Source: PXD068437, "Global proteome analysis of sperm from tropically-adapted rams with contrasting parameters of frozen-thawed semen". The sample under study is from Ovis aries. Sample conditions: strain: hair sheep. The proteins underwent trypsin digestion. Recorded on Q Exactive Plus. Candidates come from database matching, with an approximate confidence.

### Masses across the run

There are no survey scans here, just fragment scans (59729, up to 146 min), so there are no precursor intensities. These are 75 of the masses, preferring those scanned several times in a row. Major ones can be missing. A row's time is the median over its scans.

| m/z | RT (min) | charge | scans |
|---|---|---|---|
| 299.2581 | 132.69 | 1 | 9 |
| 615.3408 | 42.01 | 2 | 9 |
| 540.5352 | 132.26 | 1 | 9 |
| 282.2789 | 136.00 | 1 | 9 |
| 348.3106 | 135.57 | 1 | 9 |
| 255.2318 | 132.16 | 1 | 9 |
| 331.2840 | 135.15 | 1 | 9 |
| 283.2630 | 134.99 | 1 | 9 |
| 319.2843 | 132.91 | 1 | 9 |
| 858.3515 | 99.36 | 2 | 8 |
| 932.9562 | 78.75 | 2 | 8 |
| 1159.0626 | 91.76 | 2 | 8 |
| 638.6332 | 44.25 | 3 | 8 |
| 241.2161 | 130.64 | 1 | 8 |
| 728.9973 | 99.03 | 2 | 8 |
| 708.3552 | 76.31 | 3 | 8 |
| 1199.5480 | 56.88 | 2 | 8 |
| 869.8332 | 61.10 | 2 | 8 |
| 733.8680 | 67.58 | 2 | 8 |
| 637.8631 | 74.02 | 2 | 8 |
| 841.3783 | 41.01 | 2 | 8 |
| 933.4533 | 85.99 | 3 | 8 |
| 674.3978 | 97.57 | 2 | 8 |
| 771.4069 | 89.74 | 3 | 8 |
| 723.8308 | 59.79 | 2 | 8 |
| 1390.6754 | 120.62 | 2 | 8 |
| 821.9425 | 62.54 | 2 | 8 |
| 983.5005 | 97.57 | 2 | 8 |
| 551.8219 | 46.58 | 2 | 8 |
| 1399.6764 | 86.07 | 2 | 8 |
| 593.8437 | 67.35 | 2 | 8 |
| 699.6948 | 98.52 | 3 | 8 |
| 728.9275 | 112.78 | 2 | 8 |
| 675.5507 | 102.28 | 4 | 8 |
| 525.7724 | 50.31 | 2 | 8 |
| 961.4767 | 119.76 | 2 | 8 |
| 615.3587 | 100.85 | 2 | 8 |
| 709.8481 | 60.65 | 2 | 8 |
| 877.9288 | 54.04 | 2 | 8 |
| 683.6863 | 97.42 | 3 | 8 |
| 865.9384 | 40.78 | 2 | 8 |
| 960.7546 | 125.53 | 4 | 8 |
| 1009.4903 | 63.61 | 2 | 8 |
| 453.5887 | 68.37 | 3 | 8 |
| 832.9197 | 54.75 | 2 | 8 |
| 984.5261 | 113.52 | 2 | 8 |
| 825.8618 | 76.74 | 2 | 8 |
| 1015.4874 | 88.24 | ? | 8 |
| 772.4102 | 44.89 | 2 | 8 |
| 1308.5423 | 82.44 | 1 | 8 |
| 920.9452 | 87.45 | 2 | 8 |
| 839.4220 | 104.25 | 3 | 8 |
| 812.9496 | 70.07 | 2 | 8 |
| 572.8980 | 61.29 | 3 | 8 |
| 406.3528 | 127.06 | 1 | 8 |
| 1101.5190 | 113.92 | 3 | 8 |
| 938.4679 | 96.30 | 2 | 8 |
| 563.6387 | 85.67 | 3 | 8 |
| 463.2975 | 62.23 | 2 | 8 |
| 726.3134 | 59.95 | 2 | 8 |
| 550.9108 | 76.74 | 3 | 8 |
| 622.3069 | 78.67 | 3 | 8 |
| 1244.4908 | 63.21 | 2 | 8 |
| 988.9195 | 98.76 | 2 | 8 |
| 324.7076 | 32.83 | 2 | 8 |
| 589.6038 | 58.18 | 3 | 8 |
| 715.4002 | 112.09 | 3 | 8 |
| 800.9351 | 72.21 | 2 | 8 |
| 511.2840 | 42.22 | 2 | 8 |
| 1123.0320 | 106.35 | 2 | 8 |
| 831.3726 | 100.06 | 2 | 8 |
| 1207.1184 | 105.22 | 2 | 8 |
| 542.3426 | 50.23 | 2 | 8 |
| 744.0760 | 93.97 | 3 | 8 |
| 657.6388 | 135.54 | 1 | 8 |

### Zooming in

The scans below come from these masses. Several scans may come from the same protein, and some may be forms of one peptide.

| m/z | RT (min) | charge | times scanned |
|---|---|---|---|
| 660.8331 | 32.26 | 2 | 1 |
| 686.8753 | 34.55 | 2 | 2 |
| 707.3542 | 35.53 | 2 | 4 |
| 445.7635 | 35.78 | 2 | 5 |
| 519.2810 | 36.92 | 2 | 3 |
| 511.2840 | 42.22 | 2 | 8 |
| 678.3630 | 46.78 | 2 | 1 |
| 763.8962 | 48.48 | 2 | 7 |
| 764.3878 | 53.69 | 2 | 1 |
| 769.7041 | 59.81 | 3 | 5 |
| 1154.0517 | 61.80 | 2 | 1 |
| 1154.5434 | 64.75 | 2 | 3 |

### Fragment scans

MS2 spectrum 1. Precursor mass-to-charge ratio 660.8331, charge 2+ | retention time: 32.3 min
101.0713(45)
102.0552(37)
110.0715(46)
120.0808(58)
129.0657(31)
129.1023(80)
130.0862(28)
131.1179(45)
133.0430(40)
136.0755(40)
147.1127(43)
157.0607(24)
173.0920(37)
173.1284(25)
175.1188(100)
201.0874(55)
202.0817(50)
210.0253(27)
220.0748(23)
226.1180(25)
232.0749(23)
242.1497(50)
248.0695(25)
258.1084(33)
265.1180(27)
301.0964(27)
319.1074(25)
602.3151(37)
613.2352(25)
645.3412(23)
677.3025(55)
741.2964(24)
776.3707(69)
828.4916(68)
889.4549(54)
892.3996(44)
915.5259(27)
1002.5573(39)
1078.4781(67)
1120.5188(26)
Peak identities: 175.1188 -> y1 +R; 828.4916 -> y7; 915.5259 -> y8 +S; 1002.5573 -> y9 +S; 248.0695 -> b2 +C(+57.02)S; 319.1074 -> b3 +A; 301.0964 -> b3-H2O; 133.0430 -> a1; 220.0748 -> a2; 101.0713 -> Imm-Q
Candidate: C(+57.02)SASSPTQTLLR
P(correct): 90%
Not ruled out: nothing close
From: Uncharacterized protein (LOC101113728, A0AC11ESM5)

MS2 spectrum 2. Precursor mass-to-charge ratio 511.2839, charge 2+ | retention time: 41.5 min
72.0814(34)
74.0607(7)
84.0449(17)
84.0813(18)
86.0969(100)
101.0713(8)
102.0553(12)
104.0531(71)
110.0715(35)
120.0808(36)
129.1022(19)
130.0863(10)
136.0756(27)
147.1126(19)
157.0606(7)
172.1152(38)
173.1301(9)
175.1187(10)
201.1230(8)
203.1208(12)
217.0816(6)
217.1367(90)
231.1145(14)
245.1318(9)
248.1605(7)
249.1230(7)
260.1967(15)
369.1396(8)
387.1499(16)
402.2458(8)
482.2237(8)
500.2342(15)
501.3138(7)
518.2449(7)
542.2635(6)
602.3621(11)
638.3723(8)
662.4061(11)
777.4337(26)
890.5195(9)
Peak identities: 147.1126 -> y1 +K; 260.1967 -> y2 +L; 662.4061 -> y6; 777.4337 -> y7 +D; 890.5195 -> y8 +L; 245.1318 -> b2 +ML; 129.1022 -> y1-H2O; 130.0863 -> y1-NH3; 217.1367 -> a2; 217.0816 -> int DT; 74.0607 -> Imm-T; 84.0813 -> Imm-K-NH3; 86.0969 -> Imm-L/I; 104.0531 -> Imm-M
Candidate: MLDTSTLLK
P(correct): 99%
Not ruled out: nothing close
From: Uncharacterized protein (LOC101113728, A0AC11ESM5)

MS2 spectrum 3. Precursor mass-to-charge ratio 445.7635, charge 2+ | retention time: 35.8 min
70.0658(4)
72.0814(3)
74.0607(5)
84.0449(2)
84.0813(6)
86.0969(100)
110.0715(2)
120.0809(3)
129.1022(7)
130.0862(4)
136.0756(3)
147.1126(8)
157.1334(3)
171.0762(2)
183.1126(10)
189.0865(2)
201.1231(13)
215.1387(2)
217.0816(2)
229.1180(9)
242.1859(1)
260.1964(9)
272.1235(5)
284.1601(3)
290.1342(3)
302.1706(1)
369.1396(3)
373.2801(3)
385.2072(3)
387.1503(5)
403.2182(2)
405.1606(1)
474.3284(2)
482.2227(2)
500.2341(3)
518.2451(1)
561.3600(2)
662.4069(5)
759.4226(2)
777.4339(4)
Relative to scan 2, this peptide measures about 131.04 Da lighter. Recurring here: that scan's y1, y2, y6 and y7.
Peak identities: 147.1126 -> y1 +K; 260.1964 -> y2 +L; 373.2801 -> y3 +L; 474.3284 -> y4 +T; 561.3600 -> y5 +S; 662.4069 -> y6 +T; 777.4339 -> y7 +D; 229.1180 -> b2 +LD; 518.2451 -> b5 +TST; 129.1022 -> y1-H2O; 130.0862 -> y1-NH3; 242.1859 -> y2-H2O; 759.4226 -> y7-H2O; 500.2341 -> b5-H2O; 201.1231 -> a2; 302.1706 -> a3; 171.0762 -> int TS-H2O; 189.0865 -> int TS; 215.1387 -> int TL; 217.0816 -> int DT; 272.1235 -> int TST-H2O; 290.1342 -> int TST; 403.2182 -> int TSTL; 405.1606 -> int DTST; 74.0607 -> Imm-T; 84.0813 -> Imm-K-NH3; 86.0969 -> Imm-L/I
Candidate: LDTSTLLK
P(correct): 99%
Not ruled out: nothing close
From: Uncharacterized protein (LOC101113728, A0AC11ESM5)

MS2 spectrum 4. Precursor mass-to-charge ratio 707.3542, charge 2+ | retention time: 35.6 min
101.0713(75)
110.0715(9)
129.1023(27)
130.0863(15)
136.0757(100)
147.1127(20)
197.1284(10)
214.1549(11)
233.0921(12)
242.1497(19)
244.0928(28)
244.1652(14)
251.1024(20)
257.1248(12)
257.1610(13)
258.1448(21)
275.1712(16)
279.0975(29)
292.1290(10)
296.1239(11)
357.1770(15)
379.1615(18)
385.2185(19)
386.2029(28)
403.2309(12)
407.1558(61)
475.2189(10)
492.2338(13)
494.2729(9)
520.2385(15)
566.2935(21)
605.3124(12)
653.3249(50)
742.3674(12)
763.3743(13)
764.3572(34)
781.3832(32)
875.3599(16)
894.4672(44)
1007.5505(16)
Peak identities: 147.1127 -> y1 +K; 275.1712 -> y2 +Q; 403.2309 -> y3 +Q; 566.2935 -> y4 +Y; 653.3249 -> y5 +S; 781.3832 -> y6 +Q; 894.4672 -> y7 +L; 1007.5505 -> y8 +L; 279.0975 -> b2 +YD; 407.1558 -> b3 +Q; 520.2385 -> b4 +L; 129.1023 -> y1-H2O; 130.0863 -> y1-NH3; 257.1610 -> y2-H2O; 258.1448 -> y2-NH3; 385.2185 -> y3-H2O; 386.2029 -> y3-NH3; 763.3743 -> y6-H2O; 764.3572 -> y6-NH3; 251.1024 -> a2; 379.1615 -> a3; 214.1549 -> int QL-CO; 242.1497 -> int QL; 244.0928 -> int DQ; 257.1248 -> int QQ; 292.1290 -> int YQ; 357.1770 -> int DQL; 101.0713 -> Imm-Q; 136.0757 -> Imm-Y
Candidate: YDQLLQSYQQK
P(correct): 99%
Not ruled out: nothing close
From: Uncharacterized protein (LOC101113728, A0AC11ESM5)

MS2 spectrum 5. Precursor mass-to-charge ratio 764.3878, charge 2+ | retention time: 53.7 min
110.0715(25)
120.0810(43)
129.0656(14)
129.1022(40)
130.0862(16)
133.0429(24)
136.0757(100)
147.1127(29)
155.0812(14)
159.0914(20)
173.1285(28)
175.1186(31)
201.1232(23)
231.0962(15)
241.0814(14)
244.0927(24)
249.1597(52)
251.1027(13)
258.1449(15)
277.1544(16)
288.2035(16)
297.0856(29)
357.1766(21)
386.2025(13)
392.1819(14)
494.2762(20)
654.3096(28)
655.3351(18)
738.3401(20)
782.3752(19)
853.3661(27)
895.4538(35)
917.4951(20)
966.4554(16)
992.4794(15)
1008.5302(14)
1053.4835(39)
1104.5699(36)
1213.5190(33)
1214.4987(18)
Against scan 4, this peptide measures about 114.07 Da heavier. Shared peaks include that scan's y1. Shifted by that mass: that scan's y6 to 895.4538 (y7 here), y7 to 1008.5302 (y8 here).
Peak identities: 147.1127 -> y1 +K; 654.3096 -> y5; 782.3752 -> y6 +Q; 895.4538 -> y7 +L; 1008.5302 -> y8 +L; 277.1544 -> b2 +LY; 392.1819 -> b3 +D; 129.1022 -> y1-H2O; 130.0862 -> y1-NH3; 258.1449 -> y2-NH3; 386.2025 -> y3-H2O; 249.1597 -> a2; 357.1766 -> int DQL; 136.0757 -> Imm-Y
Candidate: LYDQLLQSYQ(+0.98)QK
P(correct): 55%
Not ruled out: LYDQLLQSYQQ(+0.98)K (35%)
From: Uncharacterized protein (LOC101113728, A0AC11ESM5)

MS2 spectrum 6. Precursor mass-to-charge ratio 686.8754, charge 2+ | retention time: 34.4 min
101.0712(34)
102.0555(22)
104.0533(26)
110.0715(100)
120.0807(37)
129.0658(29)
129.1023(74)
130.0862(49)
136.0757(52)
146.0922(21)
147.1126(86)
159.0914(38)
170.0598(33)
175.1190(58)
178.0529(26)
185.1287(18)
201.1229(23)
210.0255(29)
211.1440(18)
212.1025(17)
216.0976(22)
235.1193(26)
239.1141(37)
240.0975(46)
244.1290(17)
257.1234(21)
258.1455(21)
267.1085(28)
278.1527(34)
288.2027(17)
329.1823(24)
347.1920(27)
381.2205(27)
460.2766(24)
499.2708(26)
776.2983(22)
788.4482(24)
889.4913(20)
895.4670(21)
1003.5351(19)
Peak identities: 147.1126 -> y1 +K; 347.1920 -> y3 +AE; 460.2766 -> y4 +L; 788.4482 -> y7 +SLQ; 889.4913 -> y8 +T; 1003.5351 -> y9 +N; 257.1234 -> b2 +QQ; 129.1023 -> y1-H2O; 130.0862 -> y1-NH3; 258.1455 -> y2-H2O; 329.1823 -> y3-H2O; 239.1141 -> b2-H2O; 240.0975 -> b2-NH3; 895.4670 -> b8-H2O; 101.0712 -> a1; 102.0555 -> Imm-E
Candidate: QQLNTSLQLAEK
P(correct): 99%
Not ruled out: nothing close
From: Uncharacterized protein (LOC101113728, A0AC11ESM5)

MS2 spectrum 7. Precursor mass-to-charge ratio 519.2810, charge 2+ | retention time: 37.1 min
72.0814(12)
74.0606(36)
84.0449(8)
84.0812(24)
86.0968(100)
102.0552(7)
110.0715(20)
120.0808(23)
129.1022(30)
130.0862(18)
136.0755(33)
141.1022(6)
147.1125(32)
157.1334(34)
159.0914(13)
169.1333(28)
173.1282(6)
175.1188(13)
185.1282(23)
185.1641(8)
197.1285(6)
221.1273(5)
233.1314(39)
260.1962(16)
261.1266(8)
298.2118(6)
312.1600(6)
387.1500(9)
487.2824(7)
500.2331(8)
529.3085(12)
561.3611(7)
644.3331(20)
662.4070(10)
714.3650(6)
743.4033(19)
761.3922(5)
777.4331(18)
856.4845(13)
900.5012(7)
Against scan 2, the neutral mass is about 15.99 Da heavier. Recurring here: scan 2's y1, y2, y6 and y7. Shifted by that mass: that scan's b2 to 261.1266.
Peak identities: 147.1125 -> y1 +K; 260.1962 -> y2 +L; 561.3611 -> y5 +STL; 662.4070 -> y6 +T; 777.4331 -> y7 +D; 261.1266 -> b2 +M(+15.99)L; 129.1022 -> y1-H2O; 130.0862 -> y1-NH3; 197.1285 -> b2-CH4SO; 500.2331 -> b5-CH4SO; 714.3650 -> b7-CH4SO; 233.1314 -> a2; 487.2824 -> prec-CH4SO^2+; 74.0606 -> Imm-T; 84.0812 -> Imm-K-NH3; 86.0968 -> Imm-L/I
Candidate: M(+15.99)LDTSTLLK
P(correct): 99%
Not ruled out: nothing close
From: Uncharacterized protein (LOC101113728, A0AC11ESM5)

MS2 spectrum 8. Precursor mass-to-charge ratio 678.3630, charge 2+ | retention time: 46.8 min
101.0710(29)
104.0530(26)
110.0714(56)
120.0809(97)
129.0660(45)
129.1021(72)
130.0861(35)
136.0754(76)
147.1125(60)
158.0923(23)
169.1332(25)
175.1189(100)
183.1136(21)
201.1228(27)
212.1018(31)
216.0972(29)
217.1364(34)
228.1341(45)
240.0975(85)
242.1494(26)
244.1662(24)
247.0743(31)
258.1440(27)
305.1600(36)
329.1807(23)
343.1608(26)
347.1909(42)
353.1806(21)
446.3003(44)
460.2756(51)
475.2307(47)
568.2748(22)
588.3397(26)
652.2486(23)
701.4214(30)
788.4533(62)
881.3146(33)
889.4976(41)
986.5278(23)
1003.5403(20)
Compared with scan 6, the neutral mass is about 17.02 Da lighter. Shared peaks include scan 6's y1, y3, y4, y7, y8 and y9. Moved by the same mass: that scan's b2 to 240.0975.
Peak identities: 147.1125 -> y1 +K; 347.1909 -> y3 +AE; 460.2756 -> y4 +L; 588.3397 -> y5 +Q; 701.4214 -> y6 +L; 788.4533 -> y7 +S; 889.4976 -> y8 +T; 1003.5403 -> y9 +N; 240.0975 -> b2 +(-17.03)-QQ; 353.1806 -> b3 +L; 568.2748 -> b5 +NT; 129.1021 -> y1-H2O; 130.0861 -> y1-NH3; 258.1440 -> y2-H2O; 329.1807 -> y3-H2O; 986.5278 -> y9-NH3; 212.1018 -> a2; 101.0710 -> Imm-Q
Candidate: (-17.03)-QQLNTSLQLAEK
P(correct): 99%
Not ruled out: nothing close
From: Uncharacterized protein (LOC101113728, A0AC11ESM5)

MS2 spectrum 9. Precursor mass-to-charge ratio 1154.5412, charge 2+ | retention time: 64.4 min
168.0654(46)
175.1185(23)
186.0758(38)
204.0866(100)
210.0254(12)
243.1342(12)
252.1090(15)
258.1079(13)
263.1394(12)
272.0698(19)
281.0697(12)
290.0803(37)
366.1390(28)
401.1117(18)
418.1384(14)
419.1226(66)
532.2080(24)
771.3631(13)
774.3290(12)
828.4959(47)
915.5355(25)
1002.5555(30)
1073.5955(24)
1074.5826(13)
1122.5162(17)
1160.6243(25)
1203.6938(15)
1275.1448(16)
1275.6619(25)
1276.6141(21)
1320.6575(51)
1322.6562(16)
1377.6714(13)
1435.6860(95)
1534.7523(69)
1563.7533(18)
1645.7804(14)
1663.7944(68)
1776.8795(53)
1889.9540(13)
Relative to scan 1, this peptide measures about 987.42 Da heavier. The peaks in common include scan 1's y1, y7, y8 and y9.
Peak identities: 175.1185 -> y1 +R; 828.4959 -> y7; 915.5355 -> y8 +S; 1002.5555 -> y9 +S; 1073.5955 -> y10 +A; 1160.6243 -> y11 +S; 1320.6575 -> y12 +C(+57.02); 1435.6860 -> y13 +D; 1534.7523 -> y14 +V; 1663.7944 -> y15 +E; 1776.8795 -> y16 +L; 1889.9540 -> y17 +I; 290.0803 -> b2 +C(+57.02)Q(+0.98); 419.1226 -> b3 +E; 532.2080 -> b4 +I; 774.3290 -> b6 +LE; 1645.7804 -> y15-H2O; 272.0698 -> b2-H2O; 401.1117 -> b3-H2O; 243.1342 -> int EI
Candidate: C(+57.02)Q(+0.98)EILEVDC(+57.02)SASSPTQTLLR
P(correct): 99%
Not ruled out: nothing close
From: Uncharacterized protein (LOC101113728, A0AC11ESM5)

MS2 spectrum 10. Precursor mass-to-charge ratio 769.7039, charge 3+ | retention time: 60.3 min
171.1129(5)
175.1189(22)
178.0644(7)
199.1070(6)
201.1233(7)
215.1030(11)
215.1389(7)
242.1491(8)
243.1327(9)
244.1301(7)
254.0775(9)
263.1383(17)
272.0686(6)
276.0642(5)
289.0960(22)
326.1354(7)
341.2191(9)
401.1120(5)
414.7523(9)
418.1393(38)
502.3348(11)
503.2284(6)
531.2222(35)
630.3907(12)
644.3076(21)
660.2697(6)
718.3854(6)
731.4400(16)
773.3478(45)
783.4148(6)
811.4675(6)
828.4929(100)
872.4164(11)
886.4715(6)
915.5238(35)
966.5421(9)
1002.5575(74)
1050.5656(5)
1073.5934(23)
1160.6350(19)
Compared with scan 9, the neutral mass is about 0.98 Da lighter. Recurring here: scan 9's y1, y7, y8, y9, y10 and y11. Moved by the same mass: that scan's b2 to 289.0960, b3 to 418.1393, b4 to 531.2222, b6 to 773.3478.
Peak identities: 175.1189 -> y1 +R; 502.3348 -> y4 +TLL; 630.3907 -> y5 +Q; 731.4400 -> y6 +T; 828.4929 -> y7 +P; 414.7523 -> y7^2+; 915.5238 -> y8 +S; 1002.5575 -> y9 +S; 1073.5934 -> y10 +A; 1160.6350 -> y11 +S; 289.0960 -> b2 +C(+57.02)Q; 418.1393 -> b3 +E; 531.2222 -> b4 +I; 644.3076 -> b5 +L; 773.3478 -> b6 +E; 872.4164 -> b7 +V; 811.4675 -> y7-NH3; 272.0686 -> b2-NH3; 401.1120 -> b3-NH3; 503.2284 -> a4; 171.1129 -> int PT-CO; 199.1070 -> int PT; 215.1030 -> int VD; 215.1389 -> int TL; 243.1327 -> int EI; 276.0642 -> int DC(+57.02)
Candidate: C(+57.02)QEILEVDC(+57.02)SASSPTQTLLR
P(correct): 99%
Not ruled out: nothing close
From: Uncharacterized protein (LOC101113728, A0AC11ESM5)

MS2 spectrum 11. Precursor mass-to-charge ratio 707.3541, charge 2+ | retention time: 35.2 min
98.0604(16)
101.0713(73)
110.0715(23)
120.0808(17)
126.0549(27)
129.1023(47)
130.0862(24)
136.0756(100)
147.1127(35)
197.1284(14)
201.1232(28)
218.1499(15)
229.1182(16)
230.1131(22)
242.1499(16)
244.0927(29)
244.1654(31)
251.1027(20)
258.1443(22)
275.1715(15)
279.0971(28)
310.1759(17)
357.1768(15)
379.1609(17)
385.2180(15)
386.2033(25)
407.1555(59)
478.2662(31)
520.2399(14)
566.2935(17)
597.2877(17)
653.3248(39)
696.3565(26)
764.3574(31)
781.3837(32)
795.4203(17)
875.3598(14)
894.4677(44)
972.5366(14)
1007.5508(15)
Same precursor as scan 4 and at about the same time. Shared peaks include that scan's b4, y1, y2, y4, y5, y6, y7 and y8.
Peak identities: 147.1127 -> y1 +K; 275.1715 -> y2 +Q; 566.2935 -> y4 +YQ; 653.3248 -> y5 +S; 781.3837 -> y6 +Q; 894.4677 -> y7 +L; 1007.5508 -> y8 +L; 279.0971 -> b2 +YD; 407.1555 -> b3 +Q; 520.2399 -> b4 +L; 129.1023 -> y1-H2O; 130.0862 -> y1-NH3; 258.1443 -> y2-NH3; 385.2180 -> y3-H2O; 386.2033 -> y3-NH3; 764.3574 -> y6-NH3; 251.1027 -> a2; 379.1609 -> a3; 242.1499 -> int QL; 244.0927 -> int DQ; 357.1768 -> int DQL; 101.0713 -> Imm-Q; 136.0756 -> Imm-Y
Candidate: YDQLLQSYQQK
P(correct): 99%
Not ruled out: nothing close
From: Uncharacterized protein (LOC101113728, A0AC11ESM5)

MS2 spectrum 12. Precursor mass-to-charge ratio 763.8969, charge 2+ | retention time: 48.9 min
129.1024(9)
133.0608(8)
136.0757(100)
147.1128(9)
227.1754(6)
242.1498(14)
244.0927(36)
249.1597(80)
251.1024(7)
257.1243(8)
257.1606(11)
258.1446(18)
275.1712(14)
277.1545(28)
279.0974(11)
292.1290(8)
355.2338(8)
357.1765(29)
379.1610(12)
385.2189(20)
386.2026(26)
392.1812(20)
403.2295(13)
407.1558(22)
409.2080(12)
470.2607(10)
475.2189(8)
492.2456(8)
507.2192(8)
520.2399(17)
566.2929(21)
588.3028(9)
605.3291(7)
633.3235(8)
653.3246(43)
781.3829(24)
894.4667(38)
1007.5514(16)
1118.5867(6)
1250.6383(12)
Against scan 4, this peptide measures about 113.09 Da heavier. The peaks in common include that scan's y1, y2, y3, y4, y5, y6, y7 and y8. Moved by the same mass: scan 4's b2 to 392.1812 (b3 here), b3 to 520.2399 (b4 here), b4 to 633.3235 (b5 here).
Peak identities: 147.1128 -> y1 +K; 275.1712 -> y2 +Q; 403.2295 -> y3 +Q; 566.2929 -> y4 +Y; 653.3246 -> y5 +S; 781.3829 -> y6 +Q; 894.4667 -> y7 +L; 1007.5514 -> y8 +L; 1250.6383 -> y10 +DQ; 277.1545 -> b2 +LY; 392.1812 -> b3 +D; 520.2399 -> b4 +Q; 633.3235 -> b5 +L; 129.1024 -> y1-H2O; 257.1606 -> y2-H2O; 258.1446 -> y2-NH3; 385.2189 -> y3-H2O; 386.2026 -> y3-NH3; 1118.5867 -> y9-NH3; 249.1597 -> a2; 492.2456 -> a4; 605.3291 -> a5; 227.1754 -> int LL; 242.1498 -> int QL; 244.0927 -> int DQ; 251.1024 -> int SY; 257.1243 -> int QQ; 279.0974 -> int YD; 292.1290 -> int YQ; 355.2338 -> int QLL; 357.1765 -> int DQL; 379.1610 -> int QSY; 407.1558 -> int YDQ; 470.2607 -> int DQLL; 507.2192 -> int QSYQ; 136.0757 -> Imm-Y
Candidate: LYDQLLQSYQQK
P(correct): 99%
Not ruled out: nothing close
From: Uncharacterized protein (LOC101113728, A0AC11ESM5)

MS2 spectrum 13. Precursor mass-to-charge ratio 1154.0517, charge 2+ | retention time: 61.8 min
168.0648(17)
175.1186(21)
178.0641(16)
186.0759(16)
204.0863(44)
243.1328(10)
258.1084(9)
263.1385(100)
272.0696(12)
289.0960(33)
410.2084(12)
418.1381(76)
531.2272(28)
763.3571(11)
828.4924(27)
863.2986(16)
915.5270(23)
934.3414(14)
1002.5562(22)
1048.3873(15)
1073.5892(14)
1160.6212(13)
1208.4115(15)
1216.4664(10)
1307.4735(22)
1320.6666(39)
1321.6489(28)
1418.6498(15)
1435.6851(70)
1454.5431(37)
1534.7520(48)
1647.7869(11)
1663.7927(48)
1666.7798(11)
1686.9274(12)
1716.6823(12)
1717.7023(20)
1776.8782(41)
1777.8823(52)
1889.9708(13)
The same neutral mass as scan 10, at another charge, but 2 min later. Shared peaks include that scan's b3, b4, y1, y7, y8, y9, y10 and y11.
Peak identities: 175.1186 -> y1 +R; 828.4924 -> y7; 915.5270 -> y8 +S; 1002.5562 -> y9 +S; 1073.5892 -> y10 +A; 1160.6212 -> y11 +S; 1320.6666 -> y12 +C(+57.02); 1435.6851 -> y13 +D; 1534.7520 -> y14 +V; 1663.7927 -> y15 +E; 1776.8782 -> y16 +L; 1889.9708 -> y17 +I; 289.0960 -> b2 +C(+57.02)Q; 418.1381 -> b3 +E; 531.2272 -> b4 +I; 1418.6498 -> y13-NH3; 272.0696 -> b2-NH3; 243.1328 -> int EI; 258.1084 -> int QE; 1777.8823 -> y16 M+1
Candidate: C(+57.02)QEILEVDC(+57.02)SASSPTQTLLR
P(correct): 99%
Not ruled out: nothing close
From: Uncharacterized protein (LOC101113728, A0AC11ESM5)

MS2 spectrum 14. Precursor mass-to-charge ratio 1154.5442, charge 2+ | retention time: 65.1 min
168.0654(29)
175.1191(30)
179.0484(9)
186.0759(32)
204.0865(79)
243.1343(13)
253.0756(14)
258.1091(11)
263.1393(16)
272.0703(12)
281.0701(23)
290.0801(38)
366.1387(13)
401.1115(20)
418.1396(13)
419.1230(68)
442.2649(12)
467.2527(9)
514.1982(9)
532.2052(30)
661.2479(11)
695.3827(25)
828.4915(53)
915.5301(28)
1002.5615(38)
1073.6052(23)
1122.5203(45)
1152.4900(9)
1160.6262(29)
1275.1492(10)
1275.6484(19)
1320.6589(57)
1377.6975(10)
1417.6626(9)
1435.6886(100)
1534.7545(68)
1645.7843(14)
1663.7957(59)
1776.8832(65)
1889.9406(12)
Same precursor as scan 9. Recurring here: that scan's y9, y10, y11, y12, y13, y14, y15 and y16.
Peak identities: 175.1191 -> y1 +R; 828.4915 -> y7; 915.5301 -> y8 +S; 1002.5615 -> y9 +S; 1073.6052 -> y10 +A; 1160.6262 -> y11 +S; 1320.6589 -> y12 +C(+57.02); 1435.6886 -> y13 +D; 1534.7545 -> y14 +V; 1663.7957 -> y15 +E; 1776.8832 -> y16 +L; 290.0801 -> b2 +C(+57.02)Q(+0.98); 419.1230 -> b3 +E; 532.2052 -> b4 +I; 1417.6626 -> y13-H2O; 1645.7843 -> y15-H2O; 272.0703 -> b2-H2O; 401.1115 -> b3-H2O; 514.1982 -> b4-H2O; 243.1343 -> int EI
Candidate: C(+57.02)Q(+0.98)EILEVDC(+57.02)SASSPTQTLLR
P(correct): 99%
Not ruled out: nothing close
From: Uncharacterized protein (LOC101113728, A0AC11ESM5)

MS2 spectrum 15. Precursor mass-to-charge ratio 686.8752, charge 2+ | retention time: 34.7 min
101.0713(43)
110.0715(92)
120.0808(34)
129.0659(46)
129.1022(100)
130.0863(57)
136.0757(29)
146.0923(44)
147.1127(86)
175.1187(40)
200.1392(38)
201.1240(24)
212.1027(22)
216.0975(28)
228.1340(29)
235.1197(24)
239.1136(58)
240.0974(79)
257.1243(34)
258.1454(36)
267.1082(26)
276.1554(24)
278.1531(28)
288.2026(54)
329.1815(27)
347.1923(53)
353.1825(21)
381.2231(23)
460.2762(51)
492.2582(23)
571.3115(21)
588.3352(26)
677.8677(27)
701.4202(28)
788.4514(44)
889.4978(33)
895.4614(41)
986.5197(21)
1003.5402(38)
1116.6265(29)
The same precursor as scan 6 and at about the same time. The peaks in common include scan 6's b2, y1, y3, y4, y7, y8 and y9.
Peak identities: 147.1127 -> y1 +K; 276.1554 -> y2 +E; 347.1923 -> y3 +A; 460.2762 -> y4 +L; 588.3352 -> y5 +Q; 701.4202 -> y6 +L; 788.4514 -> y7 +S; 889.4978 -> y8 +T; 1003.5402 -> y9 +N; 1116.6265 -> y10 +L; 257.1243 -> b2 +QQ; 129.1022 -> y1-H2O; 130.0863 -> y1-NH3; 258.1454 -> y2-H2O; 329.1815 -> y3-H2O; 571.3115 -> y5-NH3; 986.5197 -> y9-NH3; 239.1136 -> b2-H2O; 240.0974 -> b2-NH3; 353.1825 -> b3-NH3; 895.4614 -> b8-H2O; 101.0713 -> a1; 677.8677 -> prec-H2O^2+; 200.1392 -> int LN-CO; 201.1240 -> int SL; 216.0975 -> int NT; 228.1340 -> int LN
Candidate: QQLNTSLQLAEK
P(correct): 99%
Not ruled out: nothing close
From: Uncharacterized protein (LOC101113728, A0AC11ESM5)

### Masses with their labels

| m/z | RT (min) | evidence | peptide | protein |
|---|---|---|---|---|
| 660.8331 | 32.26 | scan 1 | C(+57.02)SASSPTQTLLR | Uncharacterized protein (A0AC11ESM5) |
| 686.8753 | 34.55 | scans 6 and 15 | QQLNTSLQLAEK | Uncharacterized protein (A0AC11ESM5) |
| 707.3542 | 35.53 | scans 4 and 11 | YDQLLQSYQQK | Uncharacterized protein (A0AC11ESM5) |
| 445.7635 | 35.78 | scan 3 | LDTSTLLK | Uncharacterized protein (A0AC11ESM5) |
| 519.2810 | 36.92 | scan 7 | M(+15.99)LDTSTLLK | Uncharacterized protein (A0AC11ESM5) |
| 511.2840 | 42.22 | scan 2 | MLDTSTLLK | Uncharacterized protein (A0AC11ESM5) |
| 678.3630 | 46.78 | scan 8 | (-17.03)-QQLNTSLQLAEK | Uncharacterized protein (A0AC11ESM5) |
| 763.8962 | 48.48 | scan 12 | LYDQLLQSYQQK | Uncharacterized protein (A0AC11ESM5) |
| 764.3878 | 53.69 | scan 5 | LYDQLLQSYQ(+0.98)QK (site uncertain) | Uncharacterized protein (A0AC11ESM5) |
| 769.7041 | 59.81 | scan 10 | C(+57.02)QEILEVDC(+57.02)SASSPTQTLLR | Uncharacterized protein (A0AC11ESM5) |
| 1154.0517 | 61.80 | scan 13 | C(+57.02)QEILEVDC(+57.02)SASSPTQTLLR | Uncharacterized protein (A0AC11ESM5) |
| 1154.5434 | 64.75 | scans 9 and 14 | C(+57.02)Q(+0.98)EILEVDC(+57.02)SASSPTQTLLR | Uncharacterized protein (A0AC11ESM5) |

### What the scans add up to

- Scans 1, 2, 3, 4, 5, 6, 7, 8, 9, 10, 11, 12, 13, 14 and 15: 7 peptides of Uncharacterized protein (LOC101113728, A0AC11ESM5). These scans cover residues 428-459 and 463-483 of its 570 residues.